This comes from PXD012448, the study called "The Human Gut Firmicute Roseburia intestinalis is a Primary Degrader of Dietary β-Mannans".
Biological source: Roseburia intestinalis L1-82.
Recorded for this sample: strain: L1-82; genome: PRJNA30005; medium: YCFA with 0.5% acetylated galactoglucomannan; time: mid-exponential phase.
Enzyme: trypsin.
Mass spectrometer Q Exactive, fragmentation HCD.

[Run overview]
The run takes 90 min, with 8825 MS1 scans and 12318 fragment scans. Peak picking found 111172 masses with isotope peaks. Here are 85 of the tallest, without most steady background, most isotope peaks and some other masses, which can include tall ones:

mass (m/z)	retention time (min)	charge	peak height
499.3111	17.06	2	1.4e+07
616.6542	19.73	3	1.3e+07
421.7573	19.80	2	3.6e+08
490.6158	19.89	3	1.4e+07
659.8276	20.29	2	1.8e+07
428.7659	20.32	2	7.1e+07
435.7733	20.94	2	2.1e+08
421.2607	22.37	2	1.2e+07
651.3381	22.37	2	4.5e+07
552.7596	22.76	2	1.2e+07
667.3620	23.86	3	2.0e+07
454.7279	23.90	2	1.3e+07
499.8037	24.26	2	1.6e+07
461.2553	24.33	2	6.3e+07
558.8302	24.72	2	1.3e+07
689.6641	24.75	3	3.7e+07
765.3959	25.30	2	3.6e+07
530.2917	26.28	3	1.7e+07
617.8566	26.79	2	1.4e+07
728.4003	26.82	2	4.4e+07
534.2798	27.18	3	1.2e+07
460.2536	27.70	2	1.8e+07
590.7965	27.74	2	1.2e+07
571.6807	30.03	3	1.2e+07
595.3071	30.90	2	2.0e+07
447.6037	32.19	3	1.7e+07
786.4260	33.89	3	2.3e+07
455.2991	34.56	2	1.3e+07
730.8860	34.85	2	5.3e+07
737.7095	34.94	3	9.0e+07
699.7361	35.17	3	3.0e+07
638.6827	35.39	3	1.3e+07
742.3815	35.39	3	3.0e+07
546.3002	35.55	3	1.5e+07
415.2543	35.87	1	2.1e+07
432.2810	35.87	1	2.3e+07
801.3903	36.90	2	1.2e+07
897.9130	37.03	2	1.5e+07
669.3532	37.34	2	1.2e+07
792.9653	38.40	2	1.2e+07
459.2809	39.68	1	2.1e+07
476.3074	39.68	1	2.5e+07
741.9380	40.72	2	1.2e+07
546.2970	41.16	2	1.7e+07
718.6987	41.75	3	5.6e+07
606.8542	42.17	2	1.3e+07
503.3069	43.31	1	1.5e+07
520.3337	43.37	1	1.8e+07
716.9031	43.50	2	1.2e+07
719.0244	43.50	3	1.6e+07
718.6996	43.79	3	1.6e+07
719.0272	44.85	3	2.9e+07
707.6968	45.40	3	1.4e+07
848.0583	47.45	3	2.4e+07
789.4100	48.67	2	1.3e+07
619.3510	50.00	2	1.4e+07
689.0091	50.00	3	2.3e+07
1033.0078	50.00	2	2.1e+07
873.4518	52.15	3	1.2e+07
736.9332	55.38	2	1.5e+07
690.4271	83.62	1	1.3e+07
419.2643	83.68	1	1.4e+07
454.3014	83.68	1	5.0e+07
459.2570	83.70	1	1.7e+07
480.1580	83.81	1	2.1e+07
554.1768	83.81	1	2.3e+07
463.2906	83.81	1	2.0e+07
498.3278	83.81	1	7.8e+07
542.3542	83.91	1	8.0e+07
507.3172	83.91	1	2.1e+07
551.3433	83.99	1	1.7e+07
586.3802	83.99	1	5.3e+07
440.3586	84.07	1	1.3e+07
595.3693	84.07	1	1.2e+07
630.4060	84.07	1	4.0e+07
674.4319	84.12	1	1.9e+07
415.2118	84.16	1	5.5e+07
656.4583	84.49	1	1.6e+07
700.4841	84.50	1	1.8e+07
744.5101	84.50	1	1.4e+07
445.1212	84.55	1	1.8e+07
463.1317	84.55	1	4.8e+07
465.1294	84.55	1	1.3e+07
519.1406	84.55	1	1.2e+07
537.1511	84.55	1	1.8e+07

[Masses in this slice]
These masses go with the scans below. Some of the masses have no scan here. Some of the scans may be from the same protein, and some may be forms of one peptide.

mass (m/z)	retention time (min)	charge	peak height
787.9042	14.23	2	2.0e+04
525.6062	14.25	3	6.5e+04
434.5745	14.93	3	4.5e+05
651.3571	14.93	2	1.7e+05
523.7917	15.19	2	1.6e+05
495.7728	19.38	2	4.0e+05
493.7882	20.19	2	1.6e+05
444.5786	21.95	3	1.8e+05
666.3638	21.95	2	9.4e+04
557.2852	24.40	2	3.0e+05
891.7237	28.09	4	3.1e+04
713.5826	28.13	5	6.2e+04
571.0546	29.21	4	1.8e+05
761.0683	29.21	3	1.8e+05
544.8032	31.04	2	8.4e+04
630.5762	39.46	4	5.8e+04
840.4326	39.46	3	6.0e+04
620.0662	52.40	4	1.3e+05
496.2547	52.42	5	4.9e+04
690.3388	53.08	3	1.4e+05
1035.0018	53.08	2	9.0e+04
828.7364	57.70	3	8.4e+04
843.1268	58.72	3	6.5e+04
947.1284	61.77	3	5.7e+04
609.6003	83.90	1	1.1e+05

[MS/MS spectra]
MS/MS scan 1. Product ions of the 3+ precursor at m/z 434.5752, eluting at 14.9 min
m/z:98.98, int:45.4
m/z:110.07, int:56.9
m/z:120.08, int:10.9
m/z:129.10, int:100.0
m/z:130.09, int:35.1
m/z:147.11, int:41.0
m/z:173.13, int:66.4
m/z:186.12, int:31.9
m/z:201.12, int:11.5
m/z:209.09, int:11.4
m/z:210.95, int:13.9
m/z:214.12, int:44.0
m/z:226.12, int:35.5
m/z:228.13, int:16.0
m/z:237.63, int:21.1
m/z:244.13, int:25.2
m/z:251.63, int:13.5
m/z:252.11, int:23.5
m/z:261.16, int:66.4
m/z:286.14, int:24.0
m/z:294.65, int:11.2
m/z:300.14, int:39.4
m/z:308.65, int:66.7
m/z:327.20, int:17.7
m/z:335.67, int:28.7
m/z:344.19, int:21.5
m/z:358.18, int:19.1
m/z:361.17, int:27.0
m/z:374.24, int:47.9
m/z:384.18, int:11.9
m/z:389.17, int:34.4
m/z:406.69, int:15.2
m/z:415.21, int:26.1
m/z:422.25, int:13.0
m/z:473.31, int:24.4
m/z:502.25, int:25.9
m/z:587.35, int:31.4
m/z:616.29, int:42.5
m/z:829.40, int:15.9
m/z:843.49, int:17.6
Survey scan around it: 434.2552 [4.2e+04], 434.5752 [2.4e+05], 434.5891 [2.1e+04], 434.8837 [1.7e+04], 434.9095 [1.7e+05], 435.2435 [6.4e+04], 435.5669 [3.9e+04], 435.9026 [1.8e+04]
Peak annotations: y1+ (147.11), y2+ (261.16), y3+ (374.24), y4+ (473.31), y5+ (587.35), b3+ (252.11), b4+ (389.17), b5+ (502.25), b5++ (251.63), b6+ (616.29), b6++ (308.65), b7++ (358.18), b8+ (829.40), b8++ (415.21), y1-H2O+ (129.10), y1-NH3+ (130.09), y2-NH3+ (244.13), b6-NH3++ (300.14), b8-NH3++ (406.69), a4+ (361.17), internal NV-CO (186.12), internal NV (214.12), internal LN (228.13), internal LNV (327.20), imm. H (110.07)
Peptide call: GGHHLNVNVLNK
Match probability: 0.99

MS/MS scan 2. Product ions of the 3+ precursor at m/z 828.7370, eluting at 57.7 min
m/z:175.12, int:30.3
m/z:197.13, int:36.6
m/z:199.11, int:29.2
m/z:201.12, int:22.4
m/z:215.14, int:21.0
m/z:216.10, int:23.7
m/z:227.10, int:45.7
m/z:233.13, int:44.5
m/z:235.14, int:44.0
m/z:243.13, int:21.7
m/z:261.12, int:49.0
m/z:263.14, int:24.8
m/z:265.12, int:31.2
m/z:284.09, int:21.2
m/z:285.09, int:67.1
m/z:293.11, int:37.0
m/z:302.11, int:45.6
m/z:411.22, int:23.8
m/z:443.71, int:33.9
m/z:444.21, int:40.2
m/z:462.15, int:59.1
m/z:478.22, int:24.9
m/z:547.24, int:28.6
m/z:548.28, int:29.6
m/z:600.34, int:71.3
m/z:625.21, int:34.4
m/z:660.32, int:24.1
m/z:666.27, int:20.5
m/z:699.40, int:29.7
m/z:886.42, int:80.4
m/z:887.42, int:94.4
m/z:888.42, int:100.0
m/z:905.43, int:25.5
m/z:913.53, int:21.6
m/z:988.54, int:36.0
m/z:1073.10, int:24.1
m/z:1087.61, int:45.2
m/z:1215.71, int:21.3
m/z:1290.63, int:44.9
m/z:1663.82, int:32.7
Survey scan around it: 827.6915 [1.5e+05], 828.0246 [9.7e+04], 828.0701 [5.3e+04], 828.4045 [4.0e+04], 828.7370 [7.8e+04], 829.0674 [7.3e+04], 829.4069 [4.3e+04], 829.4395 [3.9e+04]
Peak annotations: y6+ (600.34), y7+ (699.40), y9+ (913.53)
Peptide call: MPFM(+15.99)DAQDGISNTFTIVPDALGK
Match probability: 0.50
Other possibilities: M(+15.99)PFMDAQDGISNTFTIVPDALGK 0.05; another sequence or form 0.45
Localization is not certain.

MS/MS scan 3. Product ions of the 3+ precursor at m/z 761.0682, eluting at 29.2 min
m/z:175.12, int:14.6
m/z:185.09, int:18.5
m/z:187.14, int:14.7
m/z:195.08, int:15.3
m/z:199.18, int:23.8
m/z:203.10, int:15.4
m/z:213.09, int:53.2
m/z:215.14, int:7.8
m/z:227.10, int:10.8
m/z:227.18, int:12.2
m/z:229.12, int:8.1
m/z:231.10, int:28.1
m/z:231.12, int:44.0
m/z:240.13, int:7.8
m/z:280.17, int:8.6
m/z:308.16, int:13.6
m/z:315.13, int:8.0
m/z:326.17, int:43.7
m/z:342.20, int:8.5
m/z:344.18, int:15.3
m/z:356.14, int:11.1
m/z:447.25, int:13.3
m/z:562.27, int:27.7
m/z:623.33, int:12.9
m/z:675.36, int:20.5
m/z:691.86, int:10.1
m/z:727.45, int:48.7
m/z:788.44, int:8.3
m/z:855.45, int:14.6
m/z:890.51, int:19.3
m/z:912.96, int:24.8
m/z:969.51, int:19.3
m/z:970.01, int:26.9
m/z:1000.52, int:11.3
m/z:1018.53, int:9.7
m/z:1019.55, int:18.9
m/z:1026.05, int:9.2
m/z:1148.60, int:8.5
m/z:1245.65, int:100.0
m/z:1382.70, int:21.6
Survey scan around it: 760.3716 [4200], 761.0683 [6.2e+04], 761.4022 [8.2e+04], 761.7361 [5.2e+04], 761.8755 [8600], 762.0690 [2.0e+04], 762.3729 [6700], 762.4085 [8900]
Peak annotations: y1+ (175.12), y6+ (727.45), y7+ (890.51), y8+ (1019.55), y9+ (1148.60), y10+ (1245.65), y10++ (623.33), y11+ (1382.70), y11++ (691.86), y14++ (855.45), y15++ (912.96), y16++ (969.51), y17++ (1026.05), b2+ (231.10), b3+ (344.18), b2-H2O+ (213.09), b3-H2O+ (326.17), b9-H2O+ (1018.53), a2+ (203.10), internal TL-CO (187.14), internal LL-CO (199.18), internal TL (215.14), internal PE (227.10), internal LL (227.18), internal LD (229.12), internal DAQ (315.13), internal LLD (342.20), internal PEE (356.14), y16++ iso1 (970.01)
Peptide call: ETLLDAQKHPEEYPQLTIR
Match probability: 0.99

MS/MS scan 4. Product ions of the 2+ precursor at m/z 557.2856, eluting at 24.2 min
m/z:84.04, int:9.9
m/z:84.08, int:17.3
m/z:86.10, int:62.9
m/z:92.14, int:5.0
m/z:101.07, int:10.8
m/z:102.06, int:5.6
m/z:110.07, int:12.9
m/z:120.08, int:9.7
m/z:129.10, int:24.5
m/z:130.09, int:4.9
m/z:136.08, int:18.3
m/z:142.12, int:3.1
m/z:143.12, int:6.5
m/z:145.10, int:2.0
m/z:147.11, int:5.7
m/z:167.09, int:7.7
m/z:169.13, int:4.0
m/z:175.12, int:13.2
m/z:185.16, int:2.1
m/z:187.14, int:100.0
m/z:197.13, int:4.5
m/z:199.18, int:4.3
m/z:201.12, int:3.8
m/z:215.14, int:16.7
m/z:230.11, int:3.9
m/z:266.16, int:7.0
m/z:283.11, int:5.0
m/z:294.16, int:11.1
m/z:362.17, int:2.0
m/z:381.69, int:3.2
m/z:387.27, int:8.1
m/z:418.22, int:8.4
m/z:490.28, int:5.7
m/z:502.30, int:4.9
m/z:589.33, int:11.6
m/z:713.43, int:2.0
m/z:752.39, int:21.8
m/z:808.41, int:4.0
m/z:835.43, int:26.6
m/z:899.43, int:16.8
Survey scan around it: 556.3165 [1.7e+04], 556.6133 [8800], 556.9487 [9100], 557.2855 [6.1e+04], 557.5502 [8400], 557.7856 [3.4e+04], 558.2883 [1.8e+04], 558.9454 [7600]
Peak annotations: y1+ (175.12), y3+ (387.27), y4+ (502.30), y5+ (589.33), y6+ (752.39), y7+ (899.43), b2+ (215.14), b3+ (362.17), y7-CH4SO+ (835.43), b2-H2O+ (197.13), a2+ (187.14), imm. L/I (86.10), imm. Y (136.08)
Peptide call: TIM(+15.99)YSDVIR
Match probability: 0.99

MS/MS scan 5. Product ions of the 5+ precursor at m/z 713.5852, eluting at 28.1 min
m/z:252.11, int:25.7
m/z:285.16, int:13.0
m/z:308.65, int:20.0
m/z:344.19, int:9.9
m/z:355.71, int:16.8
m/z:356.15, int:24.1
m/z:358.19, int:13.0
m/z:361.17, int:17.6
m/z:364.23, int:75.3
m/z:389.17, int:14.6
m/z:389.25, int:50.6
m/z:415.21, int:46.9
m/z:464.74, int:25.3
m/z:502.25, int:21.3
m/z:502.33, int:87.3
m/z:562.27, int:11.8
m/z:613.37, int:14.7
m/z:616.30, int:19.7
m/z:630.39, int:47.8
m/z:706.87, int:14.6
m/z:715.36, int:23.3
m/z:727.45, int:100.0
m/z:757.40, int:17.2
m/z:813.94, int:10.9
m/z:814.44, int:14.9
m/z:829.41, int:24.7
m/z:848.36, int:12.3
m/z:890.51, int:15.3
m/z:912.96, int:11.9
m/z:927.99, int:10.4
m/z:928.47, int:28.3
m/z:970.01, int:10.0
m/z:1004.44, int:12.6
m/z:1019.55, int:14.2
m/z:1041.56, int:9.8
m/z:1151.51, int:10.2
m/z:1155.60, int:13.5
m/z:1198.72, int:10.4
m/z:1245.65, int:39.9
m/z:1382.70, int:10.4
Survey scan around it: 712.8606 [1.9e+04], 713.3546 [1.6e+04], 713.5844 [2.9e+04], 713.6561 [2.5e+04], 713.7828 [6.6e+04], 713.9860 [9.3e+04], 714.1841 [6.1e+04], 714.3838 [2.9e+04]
Against scan 3, this peptide measures about 1282.71 Da heavier. Shared peaks include that scan's y6+, y7+, y8+, y10+, y11+ and y15++.
Peak annotations: y3+ (389.25), y4+ (502.33), y5+ (630.39), y6+ (727.45), y6++ (364.23), y7+ (890.51), y8+ (1019.55), y10+ (1245.65), y11+ (1382.70), y15++ (912.96), b3+ (252.11), b4+ (389.17), b5+ (502.25), b6+ (616.30), b6++ (308.65), b7+ (715.36), b7++ (358.19), b8+ (829.41), b8++ (415.21), b9+ (928.47), b9++ (464.74), b10+ (1041.56), b11+ (1155.60), b13++ (706.87), b14++ (757.40), b15++ (813.94), b17++ (927.99), y5-NH3+ (613.37), y6-NH3++ (355.71), a4+ (361.17), internal PEE (356.15), b15++ iso1 (814.44)
Peptide call: GGHHLNVNVLNKETLLDAQKHPEEYPQLTIR
Match probability: 0.99

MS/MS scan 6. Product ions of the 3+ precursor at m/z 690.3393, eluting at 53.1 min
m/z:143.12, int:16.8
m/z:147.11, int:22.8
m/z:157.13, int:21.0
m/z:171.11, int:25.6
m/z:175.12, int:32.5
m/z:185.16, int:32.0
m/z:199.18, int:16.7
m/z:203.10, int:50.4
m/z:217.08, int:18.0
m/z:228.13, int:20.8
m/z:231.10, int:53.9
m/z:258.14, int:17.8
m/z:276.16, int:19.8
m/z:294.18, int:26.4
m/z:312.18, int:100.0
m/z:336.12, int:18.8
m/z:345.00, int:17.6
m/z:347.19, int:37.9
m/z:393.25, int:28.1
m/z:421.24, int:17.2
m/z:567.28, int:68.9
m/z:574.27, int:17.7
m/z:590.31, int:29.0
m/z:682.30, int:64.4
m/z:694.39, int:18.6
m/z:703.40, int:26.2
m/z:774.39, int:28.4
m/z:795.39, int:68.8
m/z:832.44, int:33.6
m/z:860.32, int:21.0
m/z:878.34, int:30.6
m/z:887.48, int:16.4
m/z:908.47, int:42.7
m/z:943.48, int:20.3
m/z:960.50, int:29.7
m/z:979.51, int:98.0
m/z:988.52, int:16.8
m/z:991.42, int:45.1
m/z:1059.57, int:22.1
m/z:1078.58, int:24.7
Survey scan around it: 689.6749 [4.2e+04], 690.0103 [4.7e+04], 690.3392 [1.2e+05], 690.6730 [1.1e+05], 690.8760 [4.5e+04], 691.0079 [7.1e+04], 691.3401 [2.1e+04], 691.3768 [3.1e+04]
Peak annotations: y1+ (147.11), y2+ (276.16), y3+ (347.19), y5+ (567.28), y6+ (682.30), y7+ (795.39), y8+ (908.47), y9+ (979.51), y10+ (1078.58), b2+ (231.10), b8+ (878.34), b9+ (991.42), y2-H2O+ (258.14), b8-H2O+ (860.32), a2+ (203.10), internal VA-CO (143.12), internal VA (171.11), internal ES (217.08), internal NL (228.13), internal DGY (336.12)
Peptide call: TEESSETNLVALLDGYAEK
Match probability: 0.99

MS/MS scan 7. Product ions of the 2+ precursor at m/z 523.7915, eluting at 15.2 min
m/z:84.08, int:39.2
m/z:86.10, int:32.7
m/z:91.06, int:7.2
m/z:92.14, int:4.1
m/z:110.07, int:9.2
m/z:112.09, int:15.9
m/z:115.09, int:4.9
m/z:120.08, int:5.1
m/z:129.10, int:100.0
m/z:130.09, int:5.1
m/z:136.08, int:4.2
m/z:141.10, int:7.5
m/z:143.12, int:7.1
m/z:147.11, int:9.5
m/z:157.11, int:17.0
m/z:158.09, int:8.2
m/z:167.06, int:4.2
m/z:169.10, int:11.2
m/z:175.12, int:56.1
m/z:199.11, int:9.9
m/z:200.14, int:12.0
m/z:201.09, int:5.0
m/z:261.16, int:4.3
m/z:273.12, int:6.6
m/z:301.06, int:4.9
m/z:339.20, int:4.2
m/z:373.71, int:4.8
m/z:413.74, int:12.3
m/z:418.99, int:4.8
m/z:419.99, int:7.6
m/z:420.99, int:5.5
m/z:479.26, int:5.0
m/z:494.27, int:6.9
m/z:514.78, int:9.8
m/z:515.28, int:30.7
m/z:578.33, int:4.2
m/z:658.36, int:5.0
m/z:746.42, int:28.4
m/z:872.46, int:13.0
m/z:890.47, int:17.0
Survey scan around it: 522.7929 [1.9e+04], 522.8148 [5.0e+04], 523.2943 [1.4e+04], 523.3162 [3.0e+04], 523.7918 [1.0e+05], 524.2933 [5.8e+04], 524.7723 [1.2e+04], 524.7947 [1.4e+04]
Peak annotations: y1+ (175.12), y8+ (890.47), b6+ (658.36), b8+ (872.46), y1-H2O+ (157.11), y1-NH3+ (158.09), y2-NH3+ (273.12), precursor-H2O++ (514.78), precursor-NH3++ (515.28), imm. L/I (86.10), imm. R-NH3 (112.09), imm. Y (136.08)
Peptide call: RPALYGVDR
Match probability: 0.90
Looks chimeric with: VAKPAVAFGGK [z=2] - y1+ (147.11), y3+ (261.16), y5+ (479.26), y6+ (578.33), y8+ (746.42)

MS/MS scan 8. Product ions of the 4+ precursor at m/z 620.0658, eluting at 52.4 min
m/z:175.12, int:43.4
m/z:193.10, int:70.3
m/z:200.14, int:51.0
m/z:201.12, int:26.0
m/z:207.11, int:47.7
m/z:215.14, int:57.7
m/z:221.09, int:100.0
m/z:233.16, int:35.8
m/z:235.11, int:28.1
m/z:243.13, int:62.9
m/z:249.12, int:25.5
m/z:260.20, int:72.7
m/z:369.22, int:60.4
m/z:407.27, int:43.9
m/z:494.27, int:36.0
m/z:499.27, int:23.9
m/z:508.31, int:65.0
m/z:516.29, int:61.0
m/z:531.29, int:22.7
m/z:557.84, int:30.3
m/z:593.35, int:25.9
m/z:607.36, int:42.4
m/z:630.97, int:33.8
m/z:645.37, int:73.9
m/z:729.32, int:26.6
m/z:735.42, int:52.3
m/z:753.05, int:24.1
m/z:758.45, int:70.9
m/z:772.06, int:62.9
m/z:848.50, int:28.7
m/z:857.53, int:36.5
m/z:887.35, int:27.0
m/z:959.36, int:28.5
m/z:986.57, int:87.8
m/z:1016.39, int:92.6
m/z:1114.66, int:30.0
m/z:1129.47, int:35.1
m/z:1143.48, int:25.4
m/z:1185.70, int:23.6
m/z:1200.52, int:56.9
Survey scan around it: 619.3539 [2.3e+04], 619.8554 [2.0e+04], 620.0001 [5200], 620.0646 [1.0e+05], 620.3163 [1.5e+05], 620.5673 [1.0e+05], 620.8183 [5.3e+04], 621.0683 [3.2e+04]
Peak annotations: y2+ (260.20), y3+ (407.27), y4+ (508.31), y5+ (645.37), y6+ (758.45), y7+ (857.53), y8+ (986.57), y9+ (1114.66), y9++ (557.84), y10+ (1185.70), y10++ (593.35), y19+++ (753.05), y20+++ (772.06), b2+ (221.09), a2+ (193.10), internal AK (200.14), internal TF (249.12), internal LHTF (499.27)
Peptide call: YGNDDDRVDEIAKEVLHTFIK
Match probability: 0.99
Looks chimeric with: ELFLQIVYGR [z=2] - y1+ (175.12), b2+ (243.13), y4+ (494.27), y5+ (607.36), y6+ (735.42), y7+ (848.50)

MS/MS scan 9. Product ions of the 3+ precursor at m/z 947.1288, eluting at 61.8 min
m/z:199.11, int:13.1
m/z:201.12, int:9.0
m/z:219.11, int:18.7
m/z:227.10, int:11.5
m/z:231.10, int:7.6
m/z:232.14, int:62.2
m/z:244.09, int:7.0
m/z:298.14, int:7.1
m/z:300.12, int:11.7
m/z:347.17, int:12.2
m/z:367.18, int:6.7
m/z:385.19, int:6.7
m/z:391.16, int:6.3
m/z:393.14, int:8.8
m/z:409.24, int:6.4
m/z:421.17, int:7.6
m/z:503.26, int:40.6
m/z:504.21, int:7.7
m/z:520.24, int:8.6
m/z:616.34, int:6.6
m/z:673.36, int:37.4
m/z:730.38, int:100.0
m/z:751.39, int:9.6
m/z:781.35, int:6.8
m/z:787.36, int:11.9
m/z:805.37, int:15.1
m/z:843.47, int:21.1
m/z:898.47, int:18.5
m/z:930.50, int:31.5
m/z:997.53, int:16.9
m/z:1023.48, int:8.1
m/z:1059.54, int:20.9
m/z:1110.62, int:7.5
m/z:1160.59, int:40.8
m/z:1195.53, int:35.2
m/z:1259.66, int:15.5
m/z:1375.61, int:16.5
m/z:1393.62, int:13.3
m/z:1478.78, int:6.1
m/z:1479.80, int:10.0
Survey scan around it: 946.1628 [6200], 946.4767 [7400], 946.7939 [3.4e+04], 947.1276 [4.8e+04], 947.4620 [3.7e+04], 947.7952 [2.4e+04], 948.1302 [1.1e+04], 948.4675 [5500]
Peak annotations: y2+ (232.14), y3+ (347.17), y5+ (503.26), y6+ (616.34), y7+ (673.36), y8+ (730.38), y9+ (843.47), y10+ (930.50), y11+ (1059.54), y12+ (1160.59), y13+ (1259.66), b2+ (199.11), b7+ (805.37), b9+ (1023.48), b11+ (1195.53), b13+ (1393.62), b7-H2O+ (787.36), b13-H2O+ (1375.61), internal SI (201.12), internal FA (219.11), internal PE (227.10), internal TE (231.10), internal AGD (244.09), internal PTW-H2O (367.18), internal PTW (385.19), internal FAGD (391.16), internal PEYN (504.21)
Peptide call: TPEYNSIFAGDPTWVTESIGGIGVDGR selected as M+1
Match probability: 0.99

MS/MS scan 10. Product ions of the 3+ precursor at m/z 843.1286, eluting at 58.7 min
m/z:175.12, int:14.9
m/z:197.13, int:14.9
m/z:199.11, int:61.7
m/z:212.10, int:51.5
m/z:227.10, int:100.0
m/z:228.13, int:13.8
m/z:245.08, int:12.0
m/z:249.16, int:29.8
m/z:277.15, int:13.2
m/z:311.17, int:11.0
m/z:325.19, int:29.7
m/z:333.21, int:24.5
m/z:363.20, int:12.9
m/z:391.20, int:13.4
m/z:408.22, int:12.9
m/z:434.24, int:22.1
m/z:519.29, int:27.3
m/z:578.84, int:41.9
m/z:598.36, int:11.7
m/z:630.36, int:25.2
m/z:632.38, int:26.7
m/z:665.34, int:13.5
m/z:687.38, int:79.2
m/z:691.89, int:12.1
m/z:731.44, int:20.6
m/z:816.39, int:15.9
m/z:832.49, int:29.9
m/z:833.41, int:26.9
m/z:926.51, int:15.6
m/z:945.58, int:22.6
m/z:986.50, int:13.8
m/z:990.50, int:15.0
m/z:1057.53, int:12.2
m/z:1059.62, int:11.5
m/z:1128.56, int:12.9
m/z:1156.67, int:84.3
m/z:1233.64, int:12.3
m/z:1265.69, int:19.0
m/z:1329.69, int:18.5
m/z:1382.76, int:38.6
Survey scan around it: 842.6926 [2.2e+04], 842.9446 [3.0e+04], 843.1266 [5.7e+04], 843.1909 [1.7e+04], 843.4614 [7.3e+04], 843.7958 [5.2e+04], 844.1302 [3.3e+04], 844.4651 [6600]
Peak annotations: y3+ (333.21), y4+ (519.29), y5+ (632.38), y6+ (731.44), y7+ (832.49), y8+ (945.58), y9+ (1059.62), y10+ (1156.67), y10++ (578.84), y12+ (1382.76), y12++ (691.89), b2+ (277.15), b3+ (391.20), b7+ (833.41), b7-NH3+ (816.39), b9-NH3+ (986.50), b10-NH3+ (1057.53), b11-NH3+ (1128.56), a2+ (249.16), a3+ (363.20), internal PE-CO (199.11), internal PN (212.10), internal PE (227.10), internal LN (228.13), internal PNL (325.19)
Peptide call: YLNTLNNIGAAPEPNLTVLWSVK
Match probability: 0.99
Looks chimeric with: AKELGVTPMATWVAGALGGVEPEIM(+15.99)GVGPVASTR [z=4] - y1+ (175.12), y4+ (434.24), b6+ (598.36), y6+ (630.36), y7+ (687.38), y10+ (990.50), y13+ (1329.69)

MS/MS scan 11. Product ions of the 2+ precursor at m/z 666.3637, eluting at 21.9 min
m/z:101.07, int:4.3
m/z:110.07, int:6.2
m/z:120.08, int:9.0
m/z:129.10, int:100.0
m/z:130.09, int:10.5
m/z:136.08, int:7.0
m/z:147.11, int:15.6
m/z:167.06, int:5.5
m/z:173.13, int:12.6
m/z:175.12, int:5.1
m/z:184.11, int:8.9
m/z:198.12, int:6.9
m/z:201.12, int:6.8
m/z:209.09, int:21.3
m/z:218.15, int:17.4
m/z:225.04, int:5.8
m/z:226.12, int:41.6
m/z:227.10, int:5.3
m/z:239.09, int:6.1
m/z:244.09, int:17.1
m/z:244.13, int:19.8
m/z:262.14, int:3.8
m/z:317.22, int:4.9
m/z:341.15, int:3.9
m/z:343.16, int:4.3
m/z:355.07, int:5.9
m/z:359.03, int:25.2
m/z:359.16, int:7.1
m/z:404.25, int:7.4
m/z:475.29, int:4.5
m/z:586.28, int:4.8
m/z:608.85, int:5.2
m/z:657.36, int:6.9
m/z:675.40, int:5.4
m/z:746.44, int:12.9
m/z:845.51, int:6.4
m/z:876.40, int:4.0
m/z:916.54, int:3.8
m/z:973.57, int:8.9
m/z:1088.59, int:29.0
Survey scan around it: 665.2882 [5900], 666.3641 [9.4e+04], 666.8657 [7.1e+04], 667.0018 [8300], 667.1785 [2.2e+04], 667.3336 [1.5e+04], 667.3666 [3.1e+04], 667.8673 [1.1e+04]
Peak annotations: y1+ (147.11), y2+ (218.15), y3+ (317.22), y4+ (404.25), y5+ (475.29), y7+ (675.40), y8+ (746.44), y9+ (845.51), y10+ (916.54), y11+ (973.57), y12+ (1088.59), y13++ (608.85), b2+ (244.13), b3+ (359.16), b6+ (586.28), y1-H2O+ (129.10), y1-NH3+ (130.09), y2-NH3+ (201.12), b2-H2O+ (226.12), b2-NH3+ (227.10), b3-H2O+ (341.15), precursor-H2O++ (657.36), internal N(+0.98)GA (244.09), internal N(+0.98)GAV (343.16)
Peptide call: DKN(+0.98)GAVASLASVAK
Match probability: 0.99

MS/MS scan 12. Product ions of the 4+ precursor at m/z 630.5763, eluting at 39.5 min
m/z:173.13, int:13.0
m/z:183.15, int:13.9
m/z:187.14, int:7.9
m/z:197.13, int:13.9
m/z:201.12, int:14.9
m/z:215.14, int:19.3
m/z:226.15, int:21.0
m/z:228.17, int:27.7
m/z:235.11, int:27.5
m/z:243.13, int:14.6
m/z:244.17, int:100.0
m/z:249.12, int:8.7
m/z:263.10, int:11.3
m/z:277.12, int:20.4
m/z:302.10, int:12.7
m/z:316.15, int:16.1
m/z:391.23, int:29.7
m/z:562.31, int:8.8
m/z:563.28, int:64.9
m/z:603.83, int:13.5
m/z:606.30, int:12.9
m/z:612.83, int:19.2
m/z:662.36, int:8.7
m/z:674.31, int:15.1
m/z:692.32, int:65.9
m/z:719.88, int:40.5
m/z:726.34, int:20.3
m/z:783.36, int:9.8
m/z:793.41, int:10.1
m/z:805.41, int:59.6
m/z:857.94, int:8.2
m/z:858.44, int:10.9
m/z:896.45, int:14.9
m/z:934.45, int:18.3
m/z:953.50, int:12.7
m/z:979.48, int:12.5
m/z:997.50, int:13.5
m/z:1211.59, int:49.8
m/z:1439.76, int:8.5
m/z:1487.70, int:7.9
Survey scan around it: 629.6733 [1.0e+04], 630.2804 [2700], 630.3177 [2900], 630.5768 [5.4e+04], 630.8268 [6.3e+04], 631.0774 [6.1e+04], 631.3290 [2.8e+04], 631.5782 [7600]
Peak annotations: y2+ (244.17), y3+ (391.23), y5+ (563.28), y6+ (692.32), y7+ (805.41), y8+ (934.45), b2+ (228.17), b8+ (953.50), b10++ (562.31), b11++ (612.83), b12++ (662.36), b13++ (719.88), b14++ (793.41), b15++ (857.94), y2-H2O+ (226.15), y6-H2O+ (674.31), b11-H2O++ (603.83), internal TV-CO (173.13), internal IT-CO (187.14), internal IT-H2O (197.13), internal TV (201.12), internal IT (215.14), internal DF-CO (235.11), internal EI (243.13), internal FE-CO (249.12), internal DF (263.10), internal FE (277.12), internal EN(+0.98)G (302.10), internal TVD (316.15), internal PIRDEN(+0.98) (726.34), b15++ iso1 (858.44)
Peptide call: VKPIRDEN(+0.98)GITVDFEIEGDFPK
Match probability: 0.95

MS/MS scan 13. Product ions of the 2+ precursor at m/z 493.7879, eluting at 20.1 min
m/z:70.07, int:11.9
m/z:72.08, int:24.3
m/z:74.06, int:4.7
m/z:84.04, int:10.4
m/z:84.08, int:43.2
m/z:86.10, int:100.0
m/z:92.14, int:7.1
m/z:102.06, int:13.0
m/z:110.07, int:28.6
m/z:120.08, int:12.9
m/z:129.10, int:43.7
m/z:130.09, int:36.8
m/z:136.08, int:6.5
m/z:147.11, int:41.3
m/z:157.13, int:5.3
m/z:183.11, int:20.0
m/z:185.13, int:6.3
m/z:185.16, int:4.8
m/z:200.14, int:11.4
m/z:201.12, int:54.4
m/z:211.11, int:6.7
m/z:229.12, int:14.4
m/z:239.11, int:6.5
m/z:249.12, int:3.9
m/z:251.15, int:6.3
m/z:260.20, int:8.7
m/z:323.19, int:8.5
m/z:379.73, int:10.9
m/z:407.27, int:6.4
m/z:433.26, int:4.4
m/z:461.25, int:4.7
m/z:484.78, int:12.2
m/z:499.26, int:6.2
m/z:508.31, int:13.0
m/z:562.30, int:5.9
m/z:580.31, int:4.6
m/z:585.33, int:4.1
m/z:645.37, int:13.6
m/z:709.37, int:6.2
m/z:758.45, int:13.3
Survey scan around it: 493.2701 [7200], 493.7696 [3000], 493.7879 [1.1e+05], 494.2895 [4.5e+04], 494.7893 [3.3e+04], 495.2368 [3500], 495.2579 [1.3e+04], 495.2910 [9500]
Compared with scan 8, this peptide measures about 1490.67 Da lighter. Recurring here: that scan's y2+, y3+, y4+, y5+ and y6+.
Peak annotations: y1+ (147.11), y2+ (260.20), y3+ (407.27), y4+ (508.31), y5+ (645.37), y5++ (323.19), y6+ (758.45), y6++ (379.73), b2+ (229.12), b5+ (580.31), y1-H2O+ (129.10), y1-NH3+ (130.09), b2-H2O+ (211.11), b4-H2O+ (461.25), b5-H2O+ (562.30), b6-H2O+ (709.37), a1+ (102.06), a2+ (201.12), precursor-H2O++ (484.78), internal HT (239.11), internal TF (249.12), internal LH (251.15), internal LHTF (499.26), imm. V (72.08), imm. T (74.06), imm. E-H2O (84.04), imm. K-NH3 (84.08), imm. L/I (86.10), imm. H (110.07), imm. F (120.08)
Peptide call: EVLHTFIK
Match probability: 0.99

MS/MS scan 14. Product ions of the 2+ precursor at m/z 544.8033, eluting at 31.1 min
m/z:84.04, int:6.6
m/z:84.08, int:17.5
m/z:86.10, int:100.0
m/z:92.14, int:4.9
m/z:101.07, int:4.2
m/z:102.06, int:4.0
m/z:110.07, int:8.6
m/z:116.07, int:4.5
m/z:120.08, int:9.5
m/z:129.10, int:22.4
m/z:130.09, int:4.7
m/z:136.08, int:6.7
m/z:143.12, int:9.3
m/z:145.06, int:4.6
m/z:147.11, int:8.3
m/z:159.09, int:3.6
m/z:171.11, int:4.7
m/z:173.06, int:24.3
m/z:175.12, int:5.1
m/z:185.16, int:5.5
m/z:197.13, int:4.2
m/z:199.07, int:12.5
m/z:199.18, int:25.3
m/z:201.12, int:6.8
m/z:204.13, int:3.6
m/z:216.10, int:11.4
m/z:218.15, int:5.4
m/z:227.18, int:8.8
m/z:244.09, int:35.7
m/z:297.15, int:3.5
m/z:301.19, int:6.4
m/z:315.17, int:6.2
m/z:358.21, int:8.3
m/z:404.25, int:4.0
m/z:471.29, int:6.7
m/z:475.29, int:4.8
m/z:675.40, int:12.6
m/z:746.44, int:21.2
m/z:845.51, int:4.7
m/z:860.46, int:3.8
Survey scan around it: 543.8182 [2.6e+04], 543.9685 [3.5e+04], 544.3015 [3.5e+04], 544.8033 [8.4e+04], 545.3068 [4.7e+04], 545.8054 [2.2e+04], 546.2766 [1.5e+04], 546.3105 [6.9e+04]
Compared with scan 11, the neutral mass is about 243.12 Da lighter. Recurring here: that scan's y1+, y2+, y4+, y5+, y7+, y8+ and y9+.
Peak annotations: y1+ (147.11), y2+ (218.15), y4+ (404.25), y5+ (475.29), y7+ (675.40), y8+ (746.44), y9+ (845.51), b2+ (173.06), b3+ (244.09), y1-H2O+ (129.10), y1-NH3+ (130.09), y2-NH3+ (201.12), a2+ (145.06), a3+ (216.10), internal AV-CO (143.12), internal AV (171.11), imm. K-NH3 (84.08), imm. L/I (86.10)
Peptide call: N(+0.98)GAVASLASVAK
Match probability: 0.98

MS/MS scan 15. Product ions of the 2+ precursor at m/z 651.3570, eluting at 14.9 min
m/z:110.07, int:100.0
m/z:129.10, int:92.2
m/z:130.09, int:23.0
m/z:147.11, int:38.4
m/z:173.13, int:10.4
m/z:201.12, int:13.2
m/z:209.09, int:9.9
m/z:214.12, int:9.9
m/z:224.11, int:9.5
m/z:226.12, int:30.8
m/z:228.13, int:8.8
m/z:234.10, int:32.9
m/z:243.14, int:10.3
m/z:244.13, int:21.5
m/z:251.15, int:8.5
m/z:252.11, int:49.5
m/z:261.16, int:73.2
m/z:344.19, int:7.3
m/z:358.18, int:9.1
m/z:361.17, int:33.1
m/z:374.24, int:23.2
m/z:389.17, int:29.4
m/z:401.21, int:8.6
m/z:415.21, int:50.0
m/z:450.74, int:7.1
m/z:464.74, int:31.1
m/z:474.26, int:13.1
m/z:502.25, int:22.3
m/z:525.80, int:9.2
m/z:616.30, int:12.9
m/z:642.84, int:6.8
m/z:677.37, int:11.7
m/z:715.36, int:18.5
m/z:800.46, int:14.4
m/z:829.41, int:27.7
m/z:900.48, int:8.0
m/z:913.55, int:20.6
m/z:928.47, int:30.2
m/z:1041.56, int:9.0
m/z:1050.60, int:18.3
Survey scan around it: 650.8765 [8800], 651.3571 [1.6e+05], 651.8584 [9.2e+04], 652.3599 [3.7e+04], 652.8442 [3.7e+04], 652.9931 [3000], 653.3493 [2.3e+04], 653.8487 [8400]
The same neutral mass as scan 1, at another charge and at about the same time. Shared peaks include scan 1's b5+, b6+, b7++, b8+, b8++, y1+, y2+ and y3+.
Peak annotations: y1+ (147.11), y2+ (261.16), y3+ (374.24), y7+ (800.46), y8+ (913.55), y9+ (1050.60), y9++ (525.80), b3+ (252.11), b4+ (389.17), b5+ (502.25), b6+ (616.30), b7+ (715.36), b7++ (358.18), b8+ (829.41), b8++ (415.21), b9+ (928.47), b9++ (464.74), b10+ (1041.56), y1-H2O+ (129.10), y1-NH3+ (130.09), y2-H2O+ (243.14), y2-NH3+ (244.13), b3-H2O+ (234.10), a3+ (224.11), a4+ (361.17), a5+ (474.26), a9+ (900.48), precursor-NH3++ (642.84), internal NV (214.12), internal LN (228.13), internal HL (251.15), imm. H (110.07)
Peptide call: GGHHLNVNVLNK
Match probability: 0.99

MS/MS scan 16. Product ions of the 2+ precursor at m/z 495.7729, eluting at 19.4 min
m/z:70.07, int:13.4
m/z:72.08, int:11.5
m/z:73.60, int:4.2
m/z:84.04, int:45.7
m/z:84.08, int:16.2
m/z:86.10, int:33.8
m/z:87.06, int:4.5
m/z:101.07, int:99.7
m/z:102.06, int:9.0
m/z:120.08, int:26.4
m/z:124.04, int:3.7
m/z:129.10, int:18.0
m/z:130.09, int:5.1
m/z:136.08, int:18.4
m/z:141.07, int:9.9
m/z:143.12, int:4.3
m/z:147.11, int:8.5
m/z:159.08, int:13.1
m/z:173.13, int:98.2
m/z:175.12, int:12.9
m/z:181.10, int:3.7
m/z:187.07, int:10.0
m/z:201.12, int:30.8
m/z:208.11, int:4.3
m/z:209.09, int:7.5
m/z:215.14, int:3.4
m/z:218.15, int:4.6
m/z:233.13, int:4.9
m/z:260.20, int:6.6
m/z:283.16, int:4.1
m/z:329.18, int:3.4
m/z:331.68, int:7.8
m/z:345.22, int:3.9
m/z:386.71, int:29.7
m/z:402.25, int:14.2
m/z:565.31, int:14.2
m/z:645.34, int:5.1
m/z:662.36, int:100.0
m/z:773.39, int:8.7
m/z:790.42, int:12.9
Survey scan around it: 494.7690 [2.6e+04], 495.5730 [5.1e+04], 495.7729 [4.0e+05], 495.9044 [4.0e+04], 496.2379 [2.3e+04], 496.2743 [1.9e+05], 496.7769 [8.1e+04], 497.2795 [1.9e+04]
Peak annotations: y1+ (175.12), y3+ (345.22), y4+ (402.25), y5+ (565.31), y5++ (283.16), y6+ (662.36), y6++ (331.68), y7+ (790.42), b2+ (201.12), b3+ (329.18), y6-NH3+ (645.34), y7-NH3+ (773.39), a2+ (173.13), imm. P (70.07), imm. Q-NH3 (84.04), imm. L/I (86.10), imm. Q (101.07), imm. Y (136.08)
Peptide call: SLQPYGGIR
Match probability: 0.99

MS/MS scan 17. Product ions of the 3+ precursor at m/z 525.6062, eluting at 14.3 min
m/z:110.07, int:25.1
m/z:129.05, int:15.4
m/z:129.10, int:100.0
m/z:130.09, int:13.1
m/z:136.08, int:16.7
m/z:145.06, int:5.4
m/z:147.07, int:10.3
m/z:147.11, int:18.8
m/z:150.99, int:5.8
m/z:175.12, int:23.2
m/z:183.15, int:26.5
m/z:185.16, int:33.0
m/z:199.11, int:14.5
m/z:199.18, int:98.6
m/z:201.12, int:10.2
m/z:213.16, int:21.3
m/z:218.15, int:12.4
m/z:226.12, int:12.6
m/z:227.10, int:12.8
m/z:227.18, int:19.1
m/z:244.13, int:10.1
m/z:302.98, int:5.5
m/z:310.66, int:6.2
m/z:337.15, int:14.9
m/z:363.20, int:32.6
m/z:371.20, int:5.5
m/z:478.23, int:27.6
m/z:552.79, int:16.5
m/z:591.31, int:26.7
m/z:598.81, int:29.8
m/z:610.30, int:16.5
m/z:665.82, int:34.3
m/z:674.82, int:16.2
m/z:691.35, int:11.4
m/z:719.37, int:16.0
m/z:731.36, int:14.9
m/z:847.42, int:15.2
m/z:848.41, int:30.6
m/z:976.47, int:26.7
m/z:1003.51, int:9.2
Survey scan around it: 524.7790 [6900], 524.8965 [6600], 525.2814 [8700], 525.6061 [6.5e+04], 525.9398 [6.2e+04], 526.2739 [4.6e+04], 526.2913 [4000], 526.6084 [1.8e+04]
Peak annotations: y1+ (175.12), y3+ (363.20), y4+ (478.23), y5+ (591.31), y6+ (719.37), y7+ (848.41), y8+ (976.47), y9++ (552.79), y10++ (610.30), y11++ (674.82), y12++ (731.36), b2+ (227.18), y11-H2O++ (665.82), a2+ (199.18), internal DK (244.13)
Peptide call: LIEDKQEQLDSTR
Match probability: 0.99

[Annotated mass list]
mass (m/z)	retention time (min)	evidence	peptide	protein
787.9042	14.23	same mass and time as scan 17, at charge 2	LIEDKQEQLDSTR	pflB
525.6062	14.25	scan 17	LIEDKQEQLDSTR	pflB
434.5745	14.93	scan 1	GGHHLNVNVLNK	pflB
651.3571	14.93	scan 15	GGHHLNVNVLNK	pflB
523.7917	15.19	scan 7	RPALYGVDR	pflB
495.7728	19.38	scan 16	SLQPYGGIR	pflB
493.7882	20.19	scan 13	EVLHTFIK	pflB
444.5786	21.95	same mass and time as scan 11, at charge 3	DKN(+0.98)GAVASLASVAK	pflB
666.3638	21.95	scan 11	DKN(+0.98)GAVASLASVAK	pflB
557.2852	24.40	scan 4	TIM(+15.99)YSDVIR	pflB
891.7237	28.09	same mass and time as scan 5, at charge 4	GGHHLNVNVLNKETLLDAQKHPEEYPQLTIR	pflB
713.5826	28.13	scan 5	GGHHLNVNVLNKETLLDAQKHPEEYPQLTIR	pflB
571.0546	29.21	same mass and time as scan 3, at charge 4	ETLLDAQKHPEEYPQLTIR	pflB
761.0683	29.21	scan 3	ETLLDAQKHPEEYPQLTIR	pflB
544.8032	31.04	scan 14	N(+0.98)GAVASLASVAK	pflB
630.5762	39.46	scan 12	VKPIRDEN(+0.98)GITVDFEIEGDFPK	pflB
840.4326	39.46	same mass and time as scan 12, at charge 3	VKPIRDEN(+0.98)GITVDFEIEGDFPK	pflB
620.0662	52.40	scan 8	YGNDDDRVDEIAKEVLHTFIK	pflB
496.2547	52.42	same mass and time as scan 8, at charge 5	YGNDDDRVDEIAKEVLHTFIK	pflB
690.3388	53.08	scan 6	TEESSETNLVALLDGYAEK	pflB
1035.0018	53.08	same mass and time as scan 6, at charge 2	TEESSETNLVALLDGYAEK	pflB
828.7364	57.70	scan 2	MPFM(+15.99)DAQDGISNTFTIVPDALGK (uncertain)	pflB, if the peptide is right
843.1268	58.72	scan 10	YLNTLNNIGAAPEPNLTVLWSVK	pflB
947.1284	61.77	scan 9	TPEYNSIFAGDPTWVTESIGGIGVDGR selected as M+1	pflB
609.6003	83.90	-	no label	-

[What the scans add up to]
- Scans 1, 3, 4, 5, 6, 7, 8, 9, 10, 11, 12, 13, 14, 15, 16 and 17: 15 peptides of Formate acetyltransferase (pflB, C7G8N9). These scans cover residues 123-131, 198-228, 330-356, 366-388, 553-595, 649-662 and 686-735 of its 763 residues. Scan 2 may belong here too.